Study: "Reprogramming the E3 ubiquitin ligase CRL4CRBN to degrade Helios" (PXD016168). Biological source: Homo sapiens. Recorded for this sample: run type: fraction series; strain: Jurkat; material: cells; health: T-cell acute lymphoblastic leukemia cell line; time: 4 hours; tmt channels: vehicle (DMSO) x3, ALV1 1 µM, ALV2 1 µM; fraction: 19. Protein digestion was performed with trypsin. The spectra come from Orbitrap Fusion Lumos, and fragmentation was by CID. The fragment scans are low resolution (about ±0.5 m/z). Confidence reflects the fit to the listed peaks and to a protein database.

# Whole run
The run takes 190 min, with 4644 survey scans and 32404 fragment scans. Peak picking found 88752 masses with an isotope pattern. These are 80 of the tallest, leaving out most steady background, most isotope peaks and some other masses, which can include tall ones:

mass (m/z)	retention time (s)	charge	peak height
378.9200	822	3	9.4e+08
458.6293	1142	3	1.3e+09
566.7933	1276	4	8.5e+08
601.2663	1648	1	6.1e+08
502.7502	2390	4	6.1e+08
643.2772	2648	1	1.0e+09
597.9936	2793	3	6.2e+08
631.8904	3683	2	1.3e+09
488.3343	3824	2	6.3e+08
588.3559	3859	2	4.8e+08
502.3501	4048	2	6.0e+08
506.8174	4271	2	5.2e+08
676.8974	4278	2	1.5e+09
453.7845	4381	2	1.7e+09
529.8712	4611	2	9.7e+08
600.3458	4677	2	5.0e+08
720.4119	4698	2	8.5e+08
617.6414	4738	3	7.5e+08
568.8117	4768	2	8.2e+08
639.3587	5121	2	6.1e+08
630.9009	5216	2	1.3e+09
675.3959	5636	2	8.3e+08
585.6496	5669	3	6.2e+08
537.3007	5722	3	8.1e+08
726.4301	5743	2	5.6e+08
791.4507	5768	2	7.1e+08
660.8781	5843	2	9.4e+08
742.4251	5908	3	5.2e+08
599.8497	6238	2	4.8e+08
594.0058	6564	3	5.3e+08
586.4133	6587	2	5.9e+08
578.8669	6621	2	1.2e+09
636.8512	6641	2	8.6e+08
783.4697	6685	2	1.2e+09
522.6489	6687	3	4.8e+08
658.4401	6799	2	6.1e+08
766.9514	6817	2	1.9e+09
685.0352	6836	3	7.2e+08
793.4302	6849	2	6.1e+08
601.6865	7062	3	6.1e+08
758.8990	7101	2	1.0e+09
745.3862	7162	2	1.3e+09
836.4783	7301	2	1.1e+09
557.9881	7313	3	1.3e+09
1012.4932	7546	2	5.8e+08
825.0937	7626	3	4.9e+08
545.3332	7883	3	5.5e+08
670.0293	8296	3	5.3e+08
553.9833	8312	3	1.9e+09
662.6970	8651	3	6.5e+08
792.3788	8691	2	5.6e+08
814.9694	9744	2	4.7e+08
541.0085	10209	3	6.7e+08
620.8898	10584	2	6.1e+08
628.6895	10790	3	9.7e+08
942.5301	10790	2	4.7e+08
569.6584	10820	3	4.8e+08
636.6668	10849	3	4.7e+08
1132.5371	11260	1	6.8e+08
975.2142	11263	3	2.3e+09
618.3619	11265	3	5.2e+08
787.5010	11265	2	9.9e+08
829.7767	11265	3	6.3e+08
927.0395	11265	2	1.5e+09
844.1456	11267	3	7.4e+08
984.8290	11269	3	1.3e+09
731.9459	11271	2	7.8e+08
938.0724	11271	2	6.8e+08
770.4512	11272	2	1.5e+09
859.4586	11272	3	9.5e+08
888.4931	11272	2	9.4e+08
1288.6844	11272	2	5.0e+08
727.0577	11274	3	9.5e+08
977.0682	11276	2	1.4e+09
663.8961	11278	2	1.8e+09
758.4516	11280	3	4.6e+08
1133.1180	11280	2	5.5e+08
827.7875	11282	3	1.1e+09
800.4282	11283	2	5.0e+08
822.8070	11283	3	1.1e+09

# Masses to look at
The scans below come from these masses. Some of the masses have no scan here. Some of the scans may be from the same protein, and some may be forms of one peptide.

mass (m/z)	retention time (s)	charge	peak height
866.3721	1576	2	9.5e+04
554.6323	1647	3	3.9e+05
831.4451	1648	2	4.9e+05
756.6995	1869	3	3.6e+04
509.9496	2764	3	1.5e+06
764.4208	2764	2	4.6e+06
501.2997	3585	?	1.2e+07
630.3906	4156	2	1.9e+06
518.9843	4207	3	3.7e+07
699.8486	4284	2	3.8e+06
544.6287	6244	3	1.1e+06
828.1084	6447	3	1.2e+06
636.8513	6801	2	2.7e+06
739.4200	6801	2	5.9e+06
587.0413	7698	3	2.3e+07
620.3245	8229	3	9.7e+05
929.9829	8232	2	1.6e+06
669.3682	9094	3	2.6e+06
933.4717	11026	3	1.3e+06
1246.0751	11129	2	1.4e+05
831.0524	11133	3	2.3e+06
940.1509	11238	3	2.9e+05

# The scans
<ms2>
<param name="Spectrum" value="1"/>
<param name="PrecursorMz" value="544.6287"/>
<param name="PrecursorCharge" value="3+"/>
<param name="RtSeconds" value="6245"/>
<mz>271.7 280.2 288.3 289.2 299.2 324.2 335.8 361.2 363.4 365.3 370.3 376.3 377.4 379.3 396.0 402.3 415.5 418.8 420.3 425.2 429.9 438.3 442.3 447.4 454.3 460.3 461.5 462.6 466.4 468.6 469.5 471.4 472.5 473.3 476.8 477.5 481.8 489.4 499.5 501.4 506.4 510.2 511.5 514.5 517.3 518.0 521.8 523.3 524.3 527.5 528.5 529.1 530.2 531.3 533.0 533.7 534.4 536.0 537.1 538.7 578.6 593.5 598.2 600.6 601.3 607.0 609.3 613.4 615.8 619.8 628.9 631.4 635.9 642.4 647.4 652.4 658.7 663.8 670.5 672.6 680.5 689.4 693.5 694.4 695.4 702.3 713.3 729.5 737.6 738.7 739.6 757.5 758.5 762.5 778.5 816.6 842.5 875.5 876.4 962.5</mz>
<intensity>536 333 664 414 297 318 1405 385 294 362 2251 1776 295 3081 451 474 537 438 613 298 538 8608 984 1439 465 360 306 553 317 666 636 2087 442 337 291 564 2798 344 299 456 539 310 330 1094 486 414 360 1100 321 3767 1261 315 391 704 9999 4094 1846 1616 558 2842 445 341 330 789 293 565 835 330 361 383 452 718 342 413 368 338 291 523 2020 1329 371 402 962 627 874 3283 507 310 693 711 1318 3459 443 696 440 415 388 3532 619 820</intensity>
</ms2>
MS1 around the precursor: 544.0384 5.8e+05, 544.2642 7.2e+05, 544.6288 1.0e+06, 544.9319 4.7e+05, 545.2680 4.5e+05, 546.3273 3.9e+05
Peak labels: 402.3 [y(3) +LNR] | 517.3 [y(4) +D] | 631.4 [y(5) +N] | 778.5 [y(6) +F] | 875.5 [y(7) +P] | 438.3 [y(7)(2+)] | 962.5 [y(8) +S] | 481.8 [y(8)(2+)] | 471.4 [b(3) +[TMT6plex]-LGA] | 670.5 [b(5) +AQ] | 335.8 [b(5)(2+)] | 757.5 [b(6) +S] | 379.3 [b(6)(2+)] | 672.6 [b(11)(2+)] | 370.3 [b(6)-H2O(2+)] | 538.7 [prec-H2O(3+)] | 472.5 [b(3)+i] | 758.5 [b(6)+i] | 876.4 [y(7)+i]
Proposed peptides: {"[TMT6plex]-LGAAQSPFNDLNR": "confident, 99%"}

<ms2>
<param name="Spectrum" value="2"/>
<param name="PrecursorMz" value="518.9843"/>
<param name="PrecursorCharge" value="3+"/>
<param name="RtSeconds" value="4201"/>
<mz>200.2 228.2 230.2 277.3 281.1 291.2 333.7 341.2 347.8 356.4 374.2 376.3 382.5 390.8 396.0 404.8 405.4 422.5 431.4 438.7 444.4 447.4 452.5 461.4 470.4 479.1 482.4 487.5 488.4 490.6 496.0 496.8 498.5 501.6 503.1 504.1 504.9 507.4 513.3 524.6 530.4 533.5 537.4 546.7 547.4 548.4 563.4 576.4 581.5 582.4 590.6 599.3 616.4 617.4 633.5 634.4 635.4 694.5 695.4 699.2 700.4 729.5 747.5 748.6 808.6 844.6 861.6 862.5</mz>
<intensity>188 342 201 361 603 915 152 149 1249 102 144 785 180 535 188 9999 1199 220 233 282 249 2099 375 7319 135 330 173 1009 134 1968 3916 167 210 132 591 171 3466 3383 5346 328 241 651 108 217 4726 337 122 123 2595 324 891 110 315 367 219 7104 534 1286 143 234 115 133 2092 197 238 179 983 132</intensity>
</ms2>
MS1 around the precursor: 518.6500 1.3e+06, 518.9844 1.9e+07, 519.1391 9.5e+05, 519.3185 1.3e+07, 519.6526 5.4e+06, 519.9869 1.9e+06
Peak labels: 376.3 [y(1) +K[TMT6plex]] | 490.6 [y(2) +N] | 547.4 [y(3) +G] | 747.5 [y(5) +TV] | 808.6 [b(5)] | 404.8 [b(5)(2+)] | 504.9 [b(7)(2+) +TV] | 533.5 [b(8)(2+) +G] | 590.6 [b(9)(2+) +N] | 496.0 [b(7)-H2O(2+)] | 581.5 [b(9)-H2O(2+)] | 452.5 [a(2)] | 513.3 [prec-H2O(3+)] | 548.4 [y(3)+i] | 748.6 [y(5)+i]
Proposed peptides: {"[TMT6plex]-HLSQLTVGNK[TMT6plex]": "probable, 95%"}

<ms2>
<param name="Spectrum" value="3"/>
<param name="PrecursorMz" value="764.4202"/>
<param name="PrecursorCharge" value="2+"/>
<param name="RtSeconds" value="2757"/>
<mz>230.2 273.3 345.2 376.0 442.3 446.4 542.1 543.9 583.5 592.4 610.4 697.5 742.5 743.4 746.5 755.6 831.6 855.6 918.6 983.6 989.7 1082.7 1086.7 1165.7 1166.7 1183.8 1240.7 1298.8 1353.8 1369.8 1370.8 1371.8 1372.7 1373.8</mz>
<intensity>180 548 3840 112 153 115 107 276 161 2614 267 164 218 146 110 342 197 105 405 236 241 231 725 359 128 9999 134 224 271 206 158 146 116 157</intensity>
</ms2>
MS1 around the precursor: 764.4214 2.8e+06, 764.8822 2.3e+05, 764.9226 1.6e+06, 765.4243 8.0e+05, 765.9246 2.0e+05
Peak labels: 446.4 [y(4)] | 918.6 [y(9)] | 989.7 [y(10) +A] | 1086.7 [y(11) +P] | 543.9 [y(11)(2+)] | 1183.8 [y(12) +P] | 442.3 [b(2) +[TMT6plex]-DP] | 610.4 [b(4) +PA] | 697.5 [b(5) +S] | 855.6 [b(7) +AS] | 983.6 [b(8) +Q] | 1082.7 [b(9) +V] | 1240.7 [b(11) +TG] | 1353.8 [b(12) +I] | 742.5 [y(7)-H2O] | 592.4 [b(4)-H2O] | 345.2 [b(1) or y(3)] | 755.6 [prec-H2O(2+)]
Proposed peptides: {"[TMT6plex]-DPPASASQVTGIR": "confident, 99%"}

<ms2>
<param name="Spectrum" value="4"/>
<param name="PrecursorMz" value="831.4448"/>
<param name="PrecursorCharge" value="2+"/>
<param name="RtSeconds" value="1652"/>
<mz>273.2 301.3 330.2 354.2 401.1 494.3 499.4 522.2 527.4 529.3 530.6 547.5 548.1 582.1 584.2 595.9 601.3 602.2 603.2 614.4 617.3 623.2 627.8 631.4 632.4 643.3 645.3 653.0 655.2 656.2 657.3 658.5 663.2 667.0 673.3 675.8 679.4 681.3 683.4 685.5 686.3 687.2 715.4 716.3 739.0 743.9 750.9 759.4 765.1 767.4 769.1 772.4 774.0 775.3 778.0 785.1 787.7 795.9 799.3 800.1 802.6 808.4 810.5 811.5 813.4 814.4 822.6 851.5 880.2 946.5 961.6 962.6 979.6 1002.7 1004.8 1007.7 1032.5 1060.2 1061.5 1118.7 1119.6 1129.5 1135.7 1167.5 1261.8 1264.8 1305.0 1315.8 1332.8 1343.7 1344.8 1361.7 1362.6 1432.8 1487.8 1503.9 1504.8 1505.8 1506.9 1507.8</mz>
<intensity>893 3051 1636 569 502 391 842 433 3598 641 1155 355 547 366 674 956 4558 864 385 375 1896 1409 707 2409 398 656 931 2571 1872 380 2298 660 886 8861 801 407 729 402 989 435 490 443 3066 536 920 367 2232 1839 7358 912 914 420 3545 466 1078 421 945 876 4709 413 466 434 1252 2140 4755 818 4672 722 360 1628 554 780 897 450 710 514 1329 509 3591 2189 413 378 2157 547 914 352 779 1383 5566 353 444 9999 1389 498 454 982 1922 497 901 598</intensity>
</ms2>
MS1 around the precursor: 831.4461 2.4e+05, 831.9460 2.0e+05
Peak labels: 330.2 [y(3) +PVD] | 683.4 [y(7)] | 851.5 [y(9) +PA] | 1135.7 [y(11) +QR] | 1264.8 [y(12) +E] | 1361.7 [y(13) +P] | 301.3 [b(1) +[TMT6plex]-A] | 527.4 [b(3) +PE] | 811.5 [b(5) +QR] | 979.6 [b(7) +PA] | 595.9 [b(9)(2+) +PN] | 1261.8 [b(10) +A] | 631.4 [b(10)(2+)] | 1332.8 [b(11) +A] | 667.0 [b(11)(2+)] | 715.4 [b(12)(2+) +P] | 765.1 [b(13)(2+) +V] | 1118.7 [y(11)-NH3] | 1343.7 [y(13)-H2O] | 1344.8 [y(13)-NH3] | 961.6 [b(7)-H2O] | 962.6 [b(7)-NH3] | 1315.8 [b(11)-NH3] | 273.2 [a(1)] | 499.4 [a(3)] | 822.6 [prec-H2O(2+)] | 1119.6 [y(11)-NH3+i] | 1362.6 [y(13)+i]
Proposed peptides: {"[TMT6plex]-APEQRPAPNAAPVD": "confident, 99%"}

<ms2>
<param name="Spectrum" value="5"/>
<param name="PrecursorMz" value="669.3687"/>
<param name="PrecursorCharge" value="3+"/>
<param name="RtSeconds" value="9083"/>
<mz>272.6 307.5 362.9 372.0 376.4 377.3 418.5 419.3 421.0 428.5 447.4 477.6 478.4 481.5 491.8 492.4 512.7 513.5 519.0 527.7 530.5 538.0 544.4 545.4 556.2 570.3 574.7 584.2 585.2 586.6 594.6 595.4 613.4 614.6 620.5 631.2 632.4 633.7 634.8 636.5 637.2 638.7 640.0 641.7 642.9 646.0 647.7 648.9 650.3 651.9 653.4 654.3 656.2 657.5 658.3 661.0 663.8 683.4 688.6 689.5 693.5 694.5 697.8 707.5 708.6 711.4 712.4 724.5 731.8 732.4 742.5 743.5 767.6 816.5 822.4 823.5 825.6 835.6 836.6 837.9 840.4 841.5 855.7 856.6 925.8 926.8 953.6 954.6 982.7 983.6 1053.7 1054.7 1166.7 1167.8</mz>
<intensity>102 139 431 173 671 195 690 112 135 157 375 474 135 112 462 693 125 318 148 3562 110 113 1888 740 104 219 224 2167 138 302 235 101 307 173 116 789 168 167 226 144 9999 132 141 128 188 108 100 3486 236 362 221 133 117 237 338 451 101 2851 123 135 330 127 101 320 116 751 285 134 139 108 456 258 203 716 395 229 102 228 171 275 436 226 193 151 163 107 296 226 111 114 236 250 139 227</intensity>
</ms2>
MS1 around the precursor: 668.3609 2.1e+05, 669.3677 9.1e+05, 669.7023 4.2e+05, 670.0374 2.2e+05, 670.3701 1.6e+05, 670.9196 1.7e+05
Peak labels: 376.4 [y(1) +K[TMT6plex]] | 447.4 [y(2) +A] | 544.4 [y(3) +P] | 711.4 [y(4) +S[Phospho]] | 840.4 [y(5) +E] | 953.6 [y(6) +L] | 586.6 [y(8)(2+) +FA] | 707.5 [b(4)] | 835.6 [b(5) +Q] | 491.8 [b(6)(2+) +F] | 1053.7 [b(7) +A] | 527.7 [b(7)(2+)] | 584.2 [b(8)(2+) +L] | 648.9 [b(9)(2+) +E] | 613.4 [y(4)-H3PO4] | 693.5 [y(4)-H2O] | 742.5 [y(5)-H3PO4] | 822.4 [y(5)-H2O] | 637.2 [prec-H3PO4(3+)] | 377.3 [y(1)+i] | 545.4 [y(3)+i] | 694.5 [y(4)-H2O+i] | 708.6 [b(4)+i] | 712.4 [y(4)+i] | 743.5 [y(5)-H3PO4+i] | 823.5 [y(5)-H2O+i] | 841.5 [y(5)+i] | 954.6 [y(6)+i]
Proposed peptides: {"[TMT6plex]-NHLLQFALES[Phospho]PAK[TMT6plex]": "confident, 98%"}

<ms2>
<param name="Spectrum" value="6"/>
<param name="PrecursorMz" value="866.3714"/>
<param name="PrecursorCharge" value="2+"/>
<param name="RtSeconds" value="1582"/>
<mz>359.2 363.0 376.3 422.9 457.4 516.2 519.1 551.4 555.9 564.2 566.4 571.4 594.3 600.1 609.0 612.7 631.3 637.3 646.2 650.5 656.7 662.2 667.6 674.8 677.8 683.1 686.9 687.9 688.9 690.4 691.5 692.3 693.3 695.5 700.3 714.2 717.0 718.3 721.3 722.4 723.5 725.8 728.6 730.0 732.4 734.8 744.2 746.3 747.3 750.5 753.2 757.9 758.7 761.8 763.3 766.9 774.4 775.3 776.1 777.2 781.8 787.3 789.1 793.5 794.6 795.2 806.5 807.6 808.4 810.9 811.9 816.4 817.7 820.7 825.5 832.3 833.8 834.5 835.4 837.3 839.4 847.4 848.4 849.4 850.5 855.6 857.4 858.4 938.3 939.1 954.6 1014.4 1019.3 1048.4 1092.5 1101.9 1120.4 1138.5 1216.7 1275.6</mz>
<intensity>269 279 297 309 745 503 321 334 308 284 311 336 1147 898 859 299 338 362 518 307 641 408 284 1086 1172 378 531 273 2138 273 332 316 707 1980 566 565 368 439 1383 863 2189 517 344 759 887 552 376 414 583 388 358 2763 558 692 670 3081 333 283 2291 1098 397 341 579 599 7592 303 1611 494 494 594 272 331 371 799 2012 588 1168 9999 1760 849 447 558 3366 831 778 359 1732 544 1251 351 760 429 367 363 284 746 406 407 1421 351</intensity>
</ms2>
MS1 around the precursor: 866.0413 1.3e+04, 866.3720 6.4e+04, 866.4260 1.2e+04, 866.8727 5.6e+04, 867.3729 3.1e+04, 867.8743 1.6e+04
Peak labels: 516.2 [y(4)] | 631.3 [y(5) +D] | 938.3 [y(7) +C[Carbamidomethyl]M[Oxidation]] | 1138.5 [y(9) +TV] | 1275.6 [y(10) +H] | 457.4 [b(2) +[TMT6plex]-VQ] | 594.3 [b(3) +H] | 695.5 [b(4) +T] | 794.6 [b(5) +V] | 954.6 [b(6) +C[Carbamidomethyl]] | 1216.7 [b(8) +M[Oxidation]D] | 609.0 [b(8)(2+)] | 688.9 [b(9)(2+) +C[Carbamidomethyl]] | 732.4 [b(10)(2+) +S] | 776.1 [b(11)(2+) +S] | 766.9 [b(11)-H2O(2+)] | 566.4 [a(3)] | 667.6 [a(4)] | 857.4 [prec-H2O(2+)]
Proposed peptides: {"[TMT6plex]-VQHTVC[Carbamidomethyl]M[Oxidation]DC[Carbamidomethyl]SSY": "confident, 99%"}

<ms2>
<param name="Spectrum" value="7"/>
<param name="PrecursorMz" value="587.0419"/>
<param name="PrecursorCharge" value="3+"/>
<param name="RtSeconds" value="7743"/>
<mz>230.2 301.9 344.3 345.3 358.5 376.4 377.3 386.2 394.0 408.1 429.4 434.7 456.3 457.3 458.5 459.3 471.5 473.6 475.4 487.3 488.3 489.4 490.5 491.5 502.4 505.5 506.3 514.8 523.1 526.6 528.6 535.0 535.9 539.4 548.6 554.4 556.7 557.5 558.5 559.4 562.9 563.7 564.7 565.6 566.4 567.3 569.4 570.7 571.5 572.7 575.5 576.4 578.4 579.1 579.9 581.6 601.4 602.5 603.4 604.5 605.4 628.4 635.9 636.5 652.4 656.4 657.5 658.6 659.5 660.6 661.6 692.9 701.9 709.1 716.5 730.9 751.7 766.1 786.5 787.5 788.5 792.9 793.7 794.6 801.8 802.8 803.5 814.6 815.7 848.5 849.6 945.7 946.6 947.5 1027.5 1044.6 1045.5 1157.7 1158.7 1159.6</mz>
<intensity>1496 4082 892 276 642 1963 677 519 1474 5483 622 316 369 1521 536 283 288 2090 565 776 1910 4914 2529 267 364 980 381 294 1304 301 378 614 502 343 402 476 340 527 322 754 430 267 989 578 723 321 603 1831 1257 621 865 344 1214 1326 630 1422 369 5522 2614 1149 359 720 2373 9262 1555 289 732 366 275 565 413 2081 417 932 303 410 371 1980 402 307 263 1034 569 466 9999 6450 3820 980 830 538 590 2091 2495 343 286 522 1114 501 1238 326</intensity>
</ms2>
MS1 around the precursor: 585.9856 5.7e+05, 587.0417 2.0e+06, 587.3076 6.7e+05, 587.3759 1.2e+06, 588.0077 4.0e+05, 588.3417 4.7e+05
Peak labels: 489.4 [y(2) +LK[TMT6plex]] | 751.7 [y(4) +FD] | 848.5 [y(5) +P] | 945.7 [y(6) +P] | 473.6 [y(6)(2+)] | 652.4 [y(7)(2+) +K[TMT6plex]] | 344.3 [b(1) +[TMT6plex]-N] | 457.3 [b(2) +I] | 814.6 [b(3) +K[TMT6plex]] | 408.1 [b(3)(2+)] | 578.4 [b(6)(2+) +PPF] | 635.9 [b(7)(2+) +D] | 692.9 [b(8)(2+) +L] | 376.4 [y(1) or y(4)(2+)]
Proposed peptides: {"[TMT6plex]-NIK[TMT6plex]PPFDLK[TMT6plex]": "confident, 99%"}

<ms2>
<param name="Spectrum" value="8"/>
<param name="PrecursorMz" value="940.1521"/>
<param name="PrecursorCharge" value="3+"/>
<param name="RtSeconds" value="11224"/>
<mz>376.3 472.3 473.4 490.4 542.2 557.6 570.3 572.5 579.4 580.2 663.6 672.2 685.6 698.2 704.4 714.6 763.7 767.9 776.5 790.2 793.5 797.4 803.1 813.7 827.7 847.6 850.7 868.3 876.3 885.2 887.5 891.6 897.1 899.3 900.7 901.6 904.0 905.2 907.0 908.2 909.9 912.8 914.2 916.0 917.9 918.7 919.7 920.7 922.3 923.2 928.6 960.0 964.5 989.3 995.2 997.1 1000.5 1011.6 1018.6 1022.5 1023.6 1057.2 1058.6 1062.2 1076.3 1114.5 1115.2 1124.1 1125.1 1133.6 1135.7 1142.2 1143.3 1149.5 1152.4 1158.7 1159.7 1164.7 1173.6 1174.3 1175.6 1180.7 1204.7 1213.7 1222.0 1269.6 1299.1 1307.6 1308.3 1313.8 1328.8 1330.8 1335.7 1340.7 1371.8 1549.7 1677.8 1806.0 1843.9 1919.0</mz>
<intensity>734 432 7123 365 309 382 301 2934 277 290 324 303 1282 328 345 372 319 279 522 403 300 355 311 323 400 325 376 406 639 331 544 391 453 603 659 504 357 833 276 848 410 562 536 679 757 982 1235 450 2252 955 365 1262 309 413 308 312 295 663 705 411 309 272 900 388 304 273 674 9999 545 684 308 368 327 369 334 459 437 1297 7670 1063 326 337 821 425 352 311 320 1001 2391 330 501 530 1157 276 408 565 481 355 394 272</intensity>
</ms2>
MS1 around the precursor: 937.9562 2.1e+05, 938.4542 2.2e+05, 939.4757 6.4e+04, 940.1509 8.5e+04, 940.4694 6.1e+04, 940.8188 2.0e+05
Peak labels: 376.3 [y(1) +K[TMT6plex]] | 473.4 [y(2) +P] | 572.5 [y(3) +V] | 685.6 [y(4) +I] | 813.7 [y(5) +Q] | 900.7 [y(6) +S] | 1158.7 [y(19)(2+)] | 776.5 [b(8)] | 1018.6 [b(10) +EI] | 1133.6 [b(11) +D] | 1204.7 [b(12) +A] | 1335.7 [b(13) +M] | 1549.7 [b(15) +DV] | 1677.8 [b(16) +Q] | 1919.0 [b(18) +QL] | 960.0 [b(18)(2+)] | 1124.1 [b(21)(2+) +SQI] | 1173.6 [b(22)(2+) +V] | 887.5 [b(9)-H2O] | 1000.5 [b(10)-H2O] | 1058.6 [b(20)-H2O(2+)] | 1164.7 [b(22)-H2O(2+)] | 1307.6 [a(13) or y(22)-NH3(2+)]
Proposed peptides: {"TSQSVSGEEIDAMDVQQLSQIVPK[TMT6plex]": "confident, 99%"}

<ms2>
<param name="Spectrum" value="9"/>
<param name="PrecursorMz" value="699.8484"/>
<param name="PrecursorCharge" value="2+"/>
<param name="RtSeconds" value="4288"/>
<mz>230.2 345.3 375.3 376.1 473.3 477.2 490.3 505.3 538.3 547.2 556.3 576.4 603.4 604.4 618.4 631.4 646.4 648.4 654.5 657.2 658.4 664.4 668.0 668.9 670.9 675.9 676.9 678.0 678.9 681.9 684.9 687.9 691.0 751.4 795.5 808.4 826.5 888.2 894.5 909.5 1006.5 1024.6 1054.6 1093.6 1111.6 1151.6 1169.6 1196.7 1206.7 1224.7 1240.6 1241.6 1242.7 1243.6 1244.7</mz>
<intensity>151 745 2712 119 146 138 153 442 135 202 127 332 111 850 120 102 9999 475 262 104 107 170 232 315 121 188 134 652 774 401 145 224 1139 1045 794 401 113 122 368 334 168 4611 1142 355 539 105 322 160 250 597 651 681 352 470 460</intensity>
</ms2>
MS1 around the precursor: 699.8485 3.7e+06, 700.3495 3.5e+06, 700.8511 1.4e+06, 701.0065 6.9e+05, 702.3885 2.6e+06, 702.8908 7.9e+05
Peak labels: 375.3 [y(3) +SLR] | 648.4 [y(6) +GTD] | 795.5 [y(7) +F] | 894.5 [y(8) +V] | 1054.6 [y(9) +C[Carbamidomethyl]] | 345.3 [b(1) +[TMT6plex]-D] | 505.3 [b(2) +C[Carbamidomethyl]] | 604.4 [b(3) +V] | 751.4 [b(4) +F] | 808.4 [b(5) +G] | 909.5 [b(6) +T] | 1024.6 [b(7) +D] | 1111.6 [b(8) +S] | 1224.7 [b(9) +L] | 1006.5 [b(7)-H2O] | 1093.6 [b(8)-H2O] | 1206.7 [b(9)-H2O] | 576.4 [a(3)] | 691.0 [prec-H2O(2+)] | 376.1 [y(3)+i]
Proposed peptides: {"[TMT6plex]-DC[Carbamidomethyl]VFGTDSLR": "confident, 99%"}

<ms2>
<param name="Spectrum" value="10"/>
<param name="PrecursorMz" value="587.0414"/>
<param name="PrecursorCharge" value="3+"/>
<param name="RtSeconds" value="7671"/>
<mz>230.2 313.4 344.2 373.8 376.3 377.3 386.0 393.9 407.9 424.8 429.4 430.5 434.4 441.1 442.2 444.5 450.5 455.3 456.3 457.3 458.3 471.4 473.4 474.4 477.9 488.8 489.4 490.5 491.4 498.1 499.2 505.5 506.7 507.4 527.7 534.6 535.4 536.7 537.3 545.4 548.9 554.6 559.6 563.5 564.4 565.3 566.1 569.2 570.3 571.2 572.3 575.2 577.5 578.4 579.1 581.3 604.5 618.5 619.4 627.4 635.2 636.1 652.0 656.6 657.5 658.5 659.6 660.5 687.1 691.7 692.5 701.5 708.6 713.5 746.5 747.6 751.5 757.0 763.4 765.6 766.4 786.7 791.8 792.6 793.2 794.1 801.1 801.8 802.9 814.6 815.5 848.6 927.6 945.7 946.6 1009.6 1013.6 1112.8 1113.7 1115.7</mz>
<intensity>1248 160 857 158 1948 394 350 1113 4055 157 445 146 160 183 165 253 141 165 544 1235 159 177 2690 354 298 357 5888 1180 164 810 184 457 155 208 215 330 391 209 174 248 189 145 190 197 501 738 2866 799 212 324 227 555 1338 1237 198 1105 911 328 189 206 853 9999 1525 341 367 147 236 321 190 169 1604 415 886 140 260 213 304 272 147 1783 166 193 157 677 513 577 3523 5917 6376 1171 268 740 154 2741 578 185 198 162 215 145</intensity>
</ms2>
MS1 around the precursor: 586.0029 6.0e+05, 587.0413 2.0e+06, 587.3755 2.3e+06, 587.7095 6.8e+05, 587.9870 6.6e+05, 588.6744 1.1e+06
The same precursor as scan 7. Recurring here: scan 7's b(7)(2+), b(8)(2+), y(2), y(4), y(5), y(6), y(6)(2+) and y(7)(2+).
Peak labels: 376.3 [y(1) +K[TMT6plex]] | 489.4 [y(2) +L] | 604.5 [y(3) +D] | 751.5 [y(4) +F] | 848.6 [y(5) +P] | 945.7 [y(6) +P] | 473.4 [y(6)(2+)] | 652.0 [y(7)(2+) +K[TMT6plex]] | 708.6 [y(8)(2+) +I] | 344.2 [b(1) +[TMT6plex]-N] | 457.3 [b(2) +I] | 814.6 [b(3) +K[TMT6plex]] | 407.9 [b(3)(2+)] | 456.3 [b(4)(2+) +P] | 636.1 [b(7)(2+) +PFD] | 692.5 [b(8)(2+) +L] | 429.4 [a(2)] | 581.3 [prec-H2O(3+)] | 377.3 [y(1)+i] | 458.3 [b(2)+i] | 490.5 [y(2)+i] | 815.5 [b(3)+i] | 946.6 [y(6)+i]
Proposed peptides: {"[TMT6plex]-NIK[TMT6plex]PPFDLK[TMT6plex]": "confident, 99%"}

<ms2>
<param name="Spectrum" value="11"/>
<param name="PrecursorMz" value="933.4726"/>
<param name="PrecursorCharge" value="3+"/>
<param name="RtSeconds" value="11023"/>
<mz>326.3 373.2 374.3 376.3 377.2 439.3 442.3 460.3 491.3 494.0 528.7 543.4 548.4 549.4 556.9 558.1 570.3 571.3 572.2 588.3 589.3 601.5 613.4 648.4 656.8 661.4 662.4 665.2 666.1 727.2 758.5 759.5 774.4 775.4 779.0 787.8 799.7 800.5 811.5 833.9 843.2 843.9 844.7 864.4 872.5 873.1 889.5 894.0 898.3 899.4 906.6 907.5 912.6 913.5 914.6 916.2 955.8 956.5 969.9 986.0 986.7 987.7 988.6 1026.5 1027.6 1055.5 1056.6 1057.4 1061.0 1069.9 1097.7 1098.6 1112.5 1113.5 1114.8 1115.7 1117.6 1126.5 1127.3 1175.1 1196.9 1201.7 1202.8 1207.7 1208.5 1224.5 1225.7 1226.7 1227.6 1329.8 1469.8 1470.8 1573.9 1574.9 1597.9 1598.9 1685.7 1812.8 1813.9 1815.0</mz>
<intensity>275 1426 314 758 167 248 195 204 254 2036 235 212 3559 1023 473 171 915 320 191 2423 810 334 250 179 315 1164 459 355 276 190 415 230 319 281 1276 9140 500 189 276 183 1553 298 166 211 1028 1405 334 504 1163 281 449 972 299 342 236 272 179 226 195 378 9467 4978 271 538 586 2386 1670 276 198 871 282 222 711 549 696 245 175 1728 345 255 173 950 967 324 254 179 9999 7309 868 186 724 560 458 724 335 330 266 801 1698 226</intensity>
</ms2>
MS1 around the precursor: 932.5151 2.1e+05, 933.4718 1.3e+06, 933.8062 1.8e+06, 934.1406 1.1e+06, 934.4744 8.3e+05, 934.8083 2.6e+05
Peak labels: 376.3 [y(1) +K[TMT6plex]] | 491.3 [y(2) +D] | 548.4 [y(3) +G] | 661.4 [y(4) +I] | 774.4 [y(5) +L] | 889.5 [y(6) +D] | 986.7 [y(7) +P] | 494.0 [y(7)(2+)] | 1114.8 [y(8) +Q] | 1201.7 [y(9) +S] | 601.5 [y(9)(2+)] | 1329.8 [y(10) +Q] | 1573.9 [y(12) +PF] | 787.8 [y(12)(2+)] | 956.5 [b(6)] | 1055.5 [b(7) +V] | 1112.5 [b(8) +G] | 1225.7 [b(9) +L] | 1469.8 [b(11) +PF] | 1597.9 [b(12) +Q] | 799.7 [b(12)(2+)] | 843.2 [b(13)(2+) +S] | 1812.8 [b(14) +Q] | 1069.9 [b(17)(2+) +PDL] | 1126.5 [b(18)(2+) +I] | 1097.7 [y(8)-NH3] | 872.5 [y(14)(2+) or y(6)-NH3] | 377.2 [y(1)+i] | 549.4 [y(3)+i] | 662.4 [y(4)+i] | 987.7 [y(7)+i] | 1056.6 [b(7)+i] | 1098.6 [y(8)-NH3+i] | 1113.5 [b(8)+i] | 1115.7 [y(8)+i] | 1226.7 [b(9)+i] | 1470.8 [b(11)+i] | 1598.9 [b(12)+i]
Proposed peptides: {"[TMT6plex]-EM[Oxidation]YDDGVGLPFQSQPDLIGDK[TMT6plex]": "confident, 99%"}

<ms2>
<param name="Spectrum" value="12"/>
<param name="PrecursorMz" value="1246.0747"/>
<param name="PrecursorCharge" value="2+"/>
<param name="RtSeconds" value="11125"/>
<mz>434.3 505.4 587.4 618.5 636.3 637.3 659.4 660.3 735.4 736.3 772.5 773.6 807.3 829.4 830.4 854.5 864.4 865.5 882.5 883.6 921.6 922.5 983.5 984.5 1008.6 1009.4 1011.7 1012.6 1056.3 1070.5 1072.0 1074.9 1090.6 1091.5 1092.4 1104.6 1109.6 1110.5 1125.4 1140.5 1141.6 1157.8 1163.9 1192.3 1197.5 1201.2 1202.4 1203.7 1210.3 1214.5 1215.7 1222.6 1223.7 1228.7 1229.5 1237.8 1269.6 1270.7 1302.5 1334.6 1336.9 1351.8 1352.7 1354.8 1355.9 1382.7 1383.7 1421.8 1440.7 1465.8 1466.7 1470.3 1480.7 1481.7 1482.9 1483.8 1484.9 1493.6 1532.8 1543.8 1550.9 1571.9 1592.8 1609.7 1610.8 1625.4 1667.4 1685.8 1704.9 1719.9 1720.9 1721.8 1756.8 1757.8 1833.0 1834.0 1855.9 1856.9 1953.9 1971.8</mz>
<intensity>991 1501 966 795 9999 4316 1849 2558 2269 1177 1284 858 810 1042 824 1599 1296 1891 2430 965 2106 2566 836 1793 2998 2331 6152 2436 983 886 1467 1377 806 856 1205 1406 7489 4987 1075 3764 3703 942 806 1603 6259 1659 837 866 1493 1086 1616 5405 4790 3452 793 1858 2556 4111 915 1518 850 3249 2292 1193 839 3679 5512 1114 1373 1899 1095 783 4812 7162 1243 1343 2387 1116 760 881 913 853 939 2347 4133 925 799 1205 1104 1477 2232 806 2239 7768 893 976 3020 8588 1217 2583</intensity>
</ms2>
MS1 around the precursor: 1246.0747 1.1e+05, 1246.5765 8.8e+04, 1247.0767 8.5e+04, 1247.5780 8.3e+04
Peak labels: 660.3 [y(6)] | 807.3 [y(7) +F] | 864.4 [y(8) +G] | 921.6 [y(9) +G] | 1008.6 [y(10) +S] | 1109.6 [y(11) +T] | 1222.6 [y(12) +I] | 1351.8 [y(13) +E] | 1480.7 [y(14) +E] | 1609.7 [y(15) +E] | 1756.8 [y(16) +F] | 1855.9 [y(17) +V] | 434.3 [b(2) +[TMT6plex]-GF] | 636.3 [b(4) +SD] | 735.4 [b(5) +V] | 882.5 [b(6) +F] | 1011.7 [b(7) +E] | 1140.5 [b(8) +E] | 1269.6 [b(9) +E] | 1382.7 [b(10) +I] | 1483.8 [b(11) +T] | 1091.5 [y(11)-H2O] | 1334.6 [y(13)-NH3] | 1953.9 [y(18)-NH3] | 618.5 [b(4)-H2O] | 1465.8 [b(11)-H2O] | 854.5 [a(6)] | 1354.8 [a(10)] | 637.3 [b(4)+i] | 736.3 [b(5)+i] | 883.6 [b(6)+i] | 1009.4 [y(10)+i] | 1012.6 [b(7)+i] | 1110.5 [y(11)+i] | 1223.7 [y(12)+i] | 1352.7 [y(13)+i] | 1466.7 [b(11)-H2O+i]
Proposed peptides: {"[TMT6plex]-GFSDVFEEEITSGGFC[Carbamidomethyl]GGNPR": "confident, 99%"}

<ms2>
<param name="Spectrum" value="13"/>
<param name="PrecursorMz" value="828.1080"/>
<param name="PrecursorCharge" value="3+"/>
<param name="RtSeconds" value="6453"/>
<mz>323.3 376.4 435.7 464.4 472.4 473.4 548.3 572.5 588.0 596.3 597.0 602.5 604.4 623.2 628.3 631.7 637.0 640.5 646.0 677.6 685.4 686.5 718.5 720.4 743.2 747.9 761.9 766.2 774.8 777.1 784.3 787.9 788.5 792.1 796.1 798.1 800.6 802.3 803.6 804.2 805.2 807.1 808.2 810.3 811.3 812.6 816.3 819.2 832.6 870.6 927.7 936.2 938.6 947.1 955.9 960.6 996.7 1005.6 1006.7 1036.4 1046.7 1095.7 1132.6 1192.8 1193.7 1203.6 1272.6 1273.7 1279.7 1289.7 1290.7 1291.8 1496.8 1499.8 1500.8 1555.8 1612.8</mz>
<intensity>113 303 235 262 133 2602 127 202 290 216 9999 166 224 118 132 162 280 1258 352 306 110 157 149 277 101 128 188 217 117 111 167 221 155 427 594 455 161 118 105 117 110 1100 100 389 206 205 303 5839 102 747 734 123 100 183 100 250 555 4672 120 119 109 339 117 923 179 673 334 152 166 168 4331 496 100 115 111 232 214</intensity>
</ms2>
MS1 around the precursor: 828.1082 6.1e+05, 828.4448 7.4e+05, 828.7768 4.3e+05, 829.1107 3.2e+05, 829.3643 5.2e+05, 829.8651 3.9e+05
Peak labels: 376.4 [y(1) +K[TMT6plex]] | 473.4 [y(2) +P] | 572.5 [y(3) +V] | 870.6 [y(6) +PSN] | 927.7 [y(7) +G] | 464.4 [y(7)(2+)] | 1095.7 [y(9) +PA] | 1192.8 [y(10) +P] | 597.0 [y(10)(2+)] | 640.5 [y(11)(2+) +S] | 604.4 [b(3) +[TMT6plex]-NLF] | 960.6 [b(6) +NNQ] | 1203.6 [b(9) +GN[Deamidated]A] | 1290.7 [b(10) +S] | 646.0 [b(10)(2+)] | 1555.8 [b(13) +PPA] | 1612.8 [b(14) +G] | 807.1 [b(14)(2+)] | 1005.6 [b(18)(2+)] | 588.0 [y(10)-H2O(2+)] | 1272.6 [b(10)-H2O] | 637.0 [b(10)-H2O(2+)] | 798.1 [b(14)-H2O(2+)] | 996.7 [b(18)-H2O(2+)] | 1193.7 [y(10)+i] | 1291.8 [b(10)+i]
Proposed peptides: {"[TMT6plex]-NLFNNQGN[Deamidated]ASPPAGPSNVPK[TMT6plex]": "probable, 90%"}

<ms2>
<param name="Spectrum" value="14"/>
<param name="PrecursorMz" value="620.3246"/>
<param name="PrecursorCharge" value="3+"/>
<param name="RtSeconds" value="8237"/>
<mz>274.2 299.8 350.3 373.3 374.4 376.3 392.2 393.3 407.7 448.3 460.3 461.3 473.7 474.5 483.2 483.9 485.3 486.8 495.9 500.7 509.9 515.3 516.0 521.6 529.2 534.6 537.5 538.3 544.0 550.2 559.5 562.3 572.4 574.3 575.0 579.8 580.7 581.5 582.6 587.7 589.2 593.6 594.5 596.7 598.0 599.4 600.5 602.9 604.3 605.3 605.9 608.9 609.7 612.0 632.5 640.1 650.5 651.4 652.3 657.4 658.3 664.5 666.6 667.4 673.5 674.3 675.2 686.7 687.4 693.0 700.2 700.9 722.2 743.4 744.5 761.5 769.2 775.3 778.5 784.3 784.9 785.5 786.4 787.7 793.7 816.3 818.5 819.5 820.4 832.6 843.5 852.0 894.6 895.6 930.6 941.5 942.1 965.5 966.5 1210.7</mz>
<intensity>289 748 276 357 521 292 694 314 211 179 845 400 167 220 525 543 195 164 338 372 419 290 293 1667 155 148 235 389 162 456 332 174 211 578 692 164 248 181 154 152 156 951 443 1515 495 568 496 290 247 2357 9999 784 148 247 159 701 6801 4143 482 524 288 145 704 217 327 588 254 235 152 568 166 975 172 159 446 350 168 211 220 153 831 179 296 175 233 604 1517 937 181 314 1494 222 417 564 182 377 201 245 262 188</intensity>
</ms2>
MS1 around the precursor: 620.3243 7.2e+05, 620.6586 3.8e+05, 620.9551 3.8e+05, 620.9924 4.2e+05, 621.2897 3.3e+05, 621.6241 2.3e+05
Peak labels: 274.2 [y(2) +VR] | 373.3 [y(3) +V] | 460.3 [y(4) +S] | 559.5 [y(5) +V] | 674.3 [y(6) +D] | 761.5 [y(7) +S] | 818.5 [y(8) +G] | 965.5 [y(9) +M[Oxidation]] | 605.3 [y(11)(2+) +PF] | 650.5 [b(4)] | 894.6 [b(6) +PF] | 521.6 [b(7)(2+) +M[Oxidation]] | 593.6 [b(9)(2+) +GS] | 596.7 [y(11)-H2O(2+) or y(11)-NH3(2+)] | 784.9 [b(13)-H2O(2+) or b(13)-NH3(2+)] | 675.2 [y(6)+i] | 819.5 [y(8)+i]
Proposed peptides: {"[TMT6plex]-GYSIPFM[Oxidation]GSDVSVVR": "confident, 99%"}

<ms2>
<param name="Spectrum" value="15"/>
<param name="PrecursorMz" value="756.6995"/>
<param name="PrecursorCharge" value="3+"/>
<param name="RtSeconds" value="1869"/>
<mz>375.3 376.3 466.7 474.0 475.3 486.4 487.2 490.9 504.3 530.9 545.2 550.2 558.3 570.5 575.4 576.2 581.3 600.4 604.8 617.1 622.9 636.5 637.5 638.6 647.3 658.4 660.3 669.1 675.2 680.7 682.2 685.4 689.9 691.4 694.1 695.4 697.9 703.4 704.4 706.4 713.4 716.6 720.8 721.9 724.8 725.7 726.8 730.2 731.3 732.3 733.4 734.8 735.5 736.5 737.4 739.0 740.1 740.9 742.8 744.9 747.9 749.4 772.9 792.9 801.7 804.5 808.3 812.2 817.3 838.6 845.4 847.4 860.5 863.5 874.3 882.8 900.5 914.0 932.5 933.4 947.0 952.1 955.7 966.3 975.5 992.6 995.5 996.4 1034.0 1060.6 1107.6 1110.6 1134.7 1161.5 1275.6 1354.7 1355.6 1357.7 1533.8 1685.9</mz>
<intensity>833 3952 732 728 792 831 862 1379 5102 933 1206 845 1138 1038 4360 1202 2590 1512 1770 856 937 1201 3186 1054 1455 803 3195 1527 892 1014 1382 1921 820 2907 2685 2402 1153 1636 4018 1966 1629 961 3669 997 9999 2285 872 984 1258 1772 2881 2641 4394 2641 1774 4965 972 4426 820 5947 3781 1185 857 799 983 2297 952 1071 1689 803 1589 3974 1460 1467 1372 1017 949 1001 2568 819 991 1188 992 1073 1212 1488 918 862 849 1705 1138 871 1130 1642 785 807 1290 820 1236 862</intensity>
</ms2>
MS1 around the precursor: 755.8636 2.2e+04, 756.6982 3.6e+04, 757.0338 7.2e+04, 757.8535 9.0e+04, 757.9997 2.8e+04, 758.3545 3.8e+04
Peak labels: 376.3 [y(1) +K[TMT6plex]] | 504.3 [y(2) +Q] | 575.4 [y(3) +A] | 735.5 [y(4) +C[Carbamidomethyl]] | 863.5 [y(5) +Q] | 992.6 [y(6) +E] | 1107.6 [y(7) +N[Deamidated]] | 604.8 [y(8)(2+) +T] | 669.1 [y(9)(2+) +Q] | 660.3 [b(4)] | 804.5 [b(6) +GS] | 932.5 [b(7) +Q] | 466.7 [b(7)(2+)] | 530.9 [b(8)(2+) +Q] | 1161.5 [b(9) +T] | 581.3 [b(9)(2+)] | 703.4 [b(11)(2+) +N[Deamidated]E] | 847.4 [b(13)(2+) +QC[Carbamidomethyl]] | 882.8 [b(14)(2+) +A] | 947.0 [b(15)(2+) +Q] | 558.3 [y(3)-NH3] | 736.5 [y(4)+i] | 933.4 [b(7)+i]
Proposed peptides: {"[TMT6plex]-DDSLGSQQTN[Deamidated]EQC[Carbamidomethyl]AQK[TMT6plex]": "probable, 95%"}

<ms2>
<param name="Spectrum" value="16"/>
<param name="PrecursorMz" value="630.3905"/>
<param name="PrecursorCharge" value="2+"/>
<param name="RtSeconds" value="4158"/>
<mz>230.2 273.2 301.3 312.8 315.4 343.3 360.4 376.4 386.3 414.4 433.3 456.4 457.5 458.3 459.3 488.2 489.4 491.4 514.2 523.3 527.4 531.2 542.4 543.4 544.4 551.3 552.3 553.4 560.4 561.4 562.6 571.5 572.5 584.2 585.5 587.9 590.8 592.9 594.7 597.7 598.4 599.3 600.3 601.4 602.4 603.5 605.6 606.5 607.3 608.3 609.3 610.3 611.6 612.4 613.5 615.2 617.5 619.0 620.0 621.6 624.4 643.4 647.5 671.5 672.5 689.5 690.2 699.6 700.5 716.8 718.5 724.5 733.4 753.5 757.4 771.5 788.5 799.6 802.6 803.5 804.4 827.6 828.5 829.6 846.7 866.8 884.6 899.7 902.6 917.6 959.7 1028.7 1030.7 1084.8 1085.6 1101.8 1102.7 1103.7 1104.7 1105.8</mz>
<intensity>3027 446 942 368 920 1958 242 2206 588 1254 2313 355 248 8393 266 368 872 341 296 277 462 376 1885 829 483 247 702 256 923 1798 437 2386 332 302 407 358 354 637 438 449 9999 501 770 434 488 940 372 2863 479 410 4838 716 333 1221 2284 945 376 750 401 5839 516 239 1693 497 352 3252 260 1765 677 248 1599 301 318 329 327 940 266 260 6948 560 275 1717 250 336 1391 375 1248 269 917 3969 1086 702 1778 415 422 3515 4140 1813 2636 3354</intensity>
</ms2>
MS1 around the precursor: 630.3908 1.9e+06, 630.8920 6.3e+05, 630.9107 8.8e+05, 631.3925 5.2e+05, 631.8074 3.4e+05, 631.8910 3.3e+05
Peak labels: 376.4 [y(1) +K[TMT6plex]] | 433.3 [y(2) +G] | 561.4 [y(3) +Q] | 689.5 [y(5) +GA] | 802.6 [y(6) +L] | 917.6 [y(7) +D] | 343.3 [b(1) +[TMT6plex]-L] | 458.3 [b(2) +D] | 571.5 [b(3) +L] | 699.6 [b(5) +GA] | 827.6 [b(6) +Q] | 884.6 [b(7) +G] | 899.7 [y(7)-H2O] | 315.4 [a(1)] | 799.6 [a(6)] | 621.6 [prec-H2O(2+)] | 562.6 [y(3)+i] | 572.5 [b(3)+i] | 700.5 [b(5)+i] | 803.5 [y(6)+i] | 828.5 [b(6)+i]
Proposed peptides: {"[TMT6plex]-LDLGAQGK[TMT6plex]": "confident, 98%"}

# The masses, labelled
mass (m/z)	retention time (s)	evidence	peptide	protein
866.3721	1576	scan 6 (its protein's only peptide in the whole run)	[TMT6plex]-VQHTVC[Carbamidomethyl]M[Oxidation]DC[Carbamidomethyl]SSY	USP3 (rests on one peptide)
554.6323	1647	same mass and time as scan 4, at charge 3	[TMT6plex]-APEQRPAPNAAPVD	CDC73
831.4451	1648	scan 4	[TMT6plex]-APEQRPAPNAAPVD	CDC73
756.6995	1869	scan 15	[TMT6plex]-DDSLGSQQTN[Deamidated]EQC[Carbamidomethyl]AQK[TMT6plex]	SP100
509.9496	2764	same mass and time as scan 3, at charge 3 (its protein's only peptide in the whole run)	[TMT6plex]-DPPASASQVTGIR	DNMT1 (rests on one peptide)
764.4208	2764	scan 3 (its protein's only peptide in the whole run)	[TMT6plex]-DPPASASQVTGIR	DNMT1 (rests on one peptide)
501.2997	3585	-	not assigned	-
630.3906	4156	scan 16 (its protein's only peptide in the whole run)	[TMT6plex]-LDLGAQGK[TMT6plex]	CBX4 (rests on one peptide)
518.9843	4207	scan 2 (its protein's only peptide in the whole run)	[TMT6plex]-HLSQLTVGNK[TMT6plex]	KIAA1210 (rests on one peptide)
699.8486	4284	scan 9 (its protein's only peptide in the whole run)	[TMT6plex]-DC[Carbamidomethyl]VFGTDSLR	PALB2 (rests on one peptide)
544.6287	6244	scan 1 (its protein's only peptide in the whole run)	[TMT6plex]-LGAAQSPFNDLNR	FAM241B (rests on one peptide)
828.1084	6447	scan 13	[TMT6plex]-NLFNNQGN[Deamidated]ASPPAGPSNVPK[TMT6plex]	FYB1
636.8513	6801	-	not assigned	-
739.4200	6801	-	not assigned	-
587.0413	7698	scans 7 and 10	[TMT6plex]-NIK[TMT6plex]PPFDLK[TMT6plex]	FYB1
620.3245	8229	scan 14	[TMT6plex]-GYSIPFM[Oxidation]GSDVSVVR	SCCPDH
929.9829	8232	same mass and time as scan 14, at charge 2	[TMT6plex]-GYSIPFM[Oxidation]GSDVSVVR	SCCPDH
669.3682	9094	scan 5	[TMT6plex]-NHLLQFALES[Phospho]PAK[TMT6plex]	RAD18
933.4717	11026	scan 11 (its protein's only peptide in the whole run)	[TMT6plex]-EM[Oxidation]YDDGVGLPFQSQPDLIGDK[TMT6plex]	OGA (rests on one peptide)
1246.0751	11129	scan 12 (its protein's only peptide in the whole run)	[TMT6plex]-GFSDVFEEEITSGGFC[Carbamidomethyl]GGNPR	DENND1B (rests on one peptide)
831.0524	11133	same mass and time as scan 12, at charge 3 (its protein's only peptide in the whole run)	[TMT6plex]-GFSDVFEEEITSGGFC[Carbamidomethyl]GGNPR	DENND1B (rests on one peptide)
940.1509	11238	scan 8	TSQSVSGEEIDAMDVQQLSQIVPK[TMT6plex]	ATP2C1

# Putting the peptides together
- Scans 7, 10 and 13: 2 peptides of FYN-binding protein 1 (FYB1, O15117). These scans cover residues 37-56 and 423-431 of its 783 residues.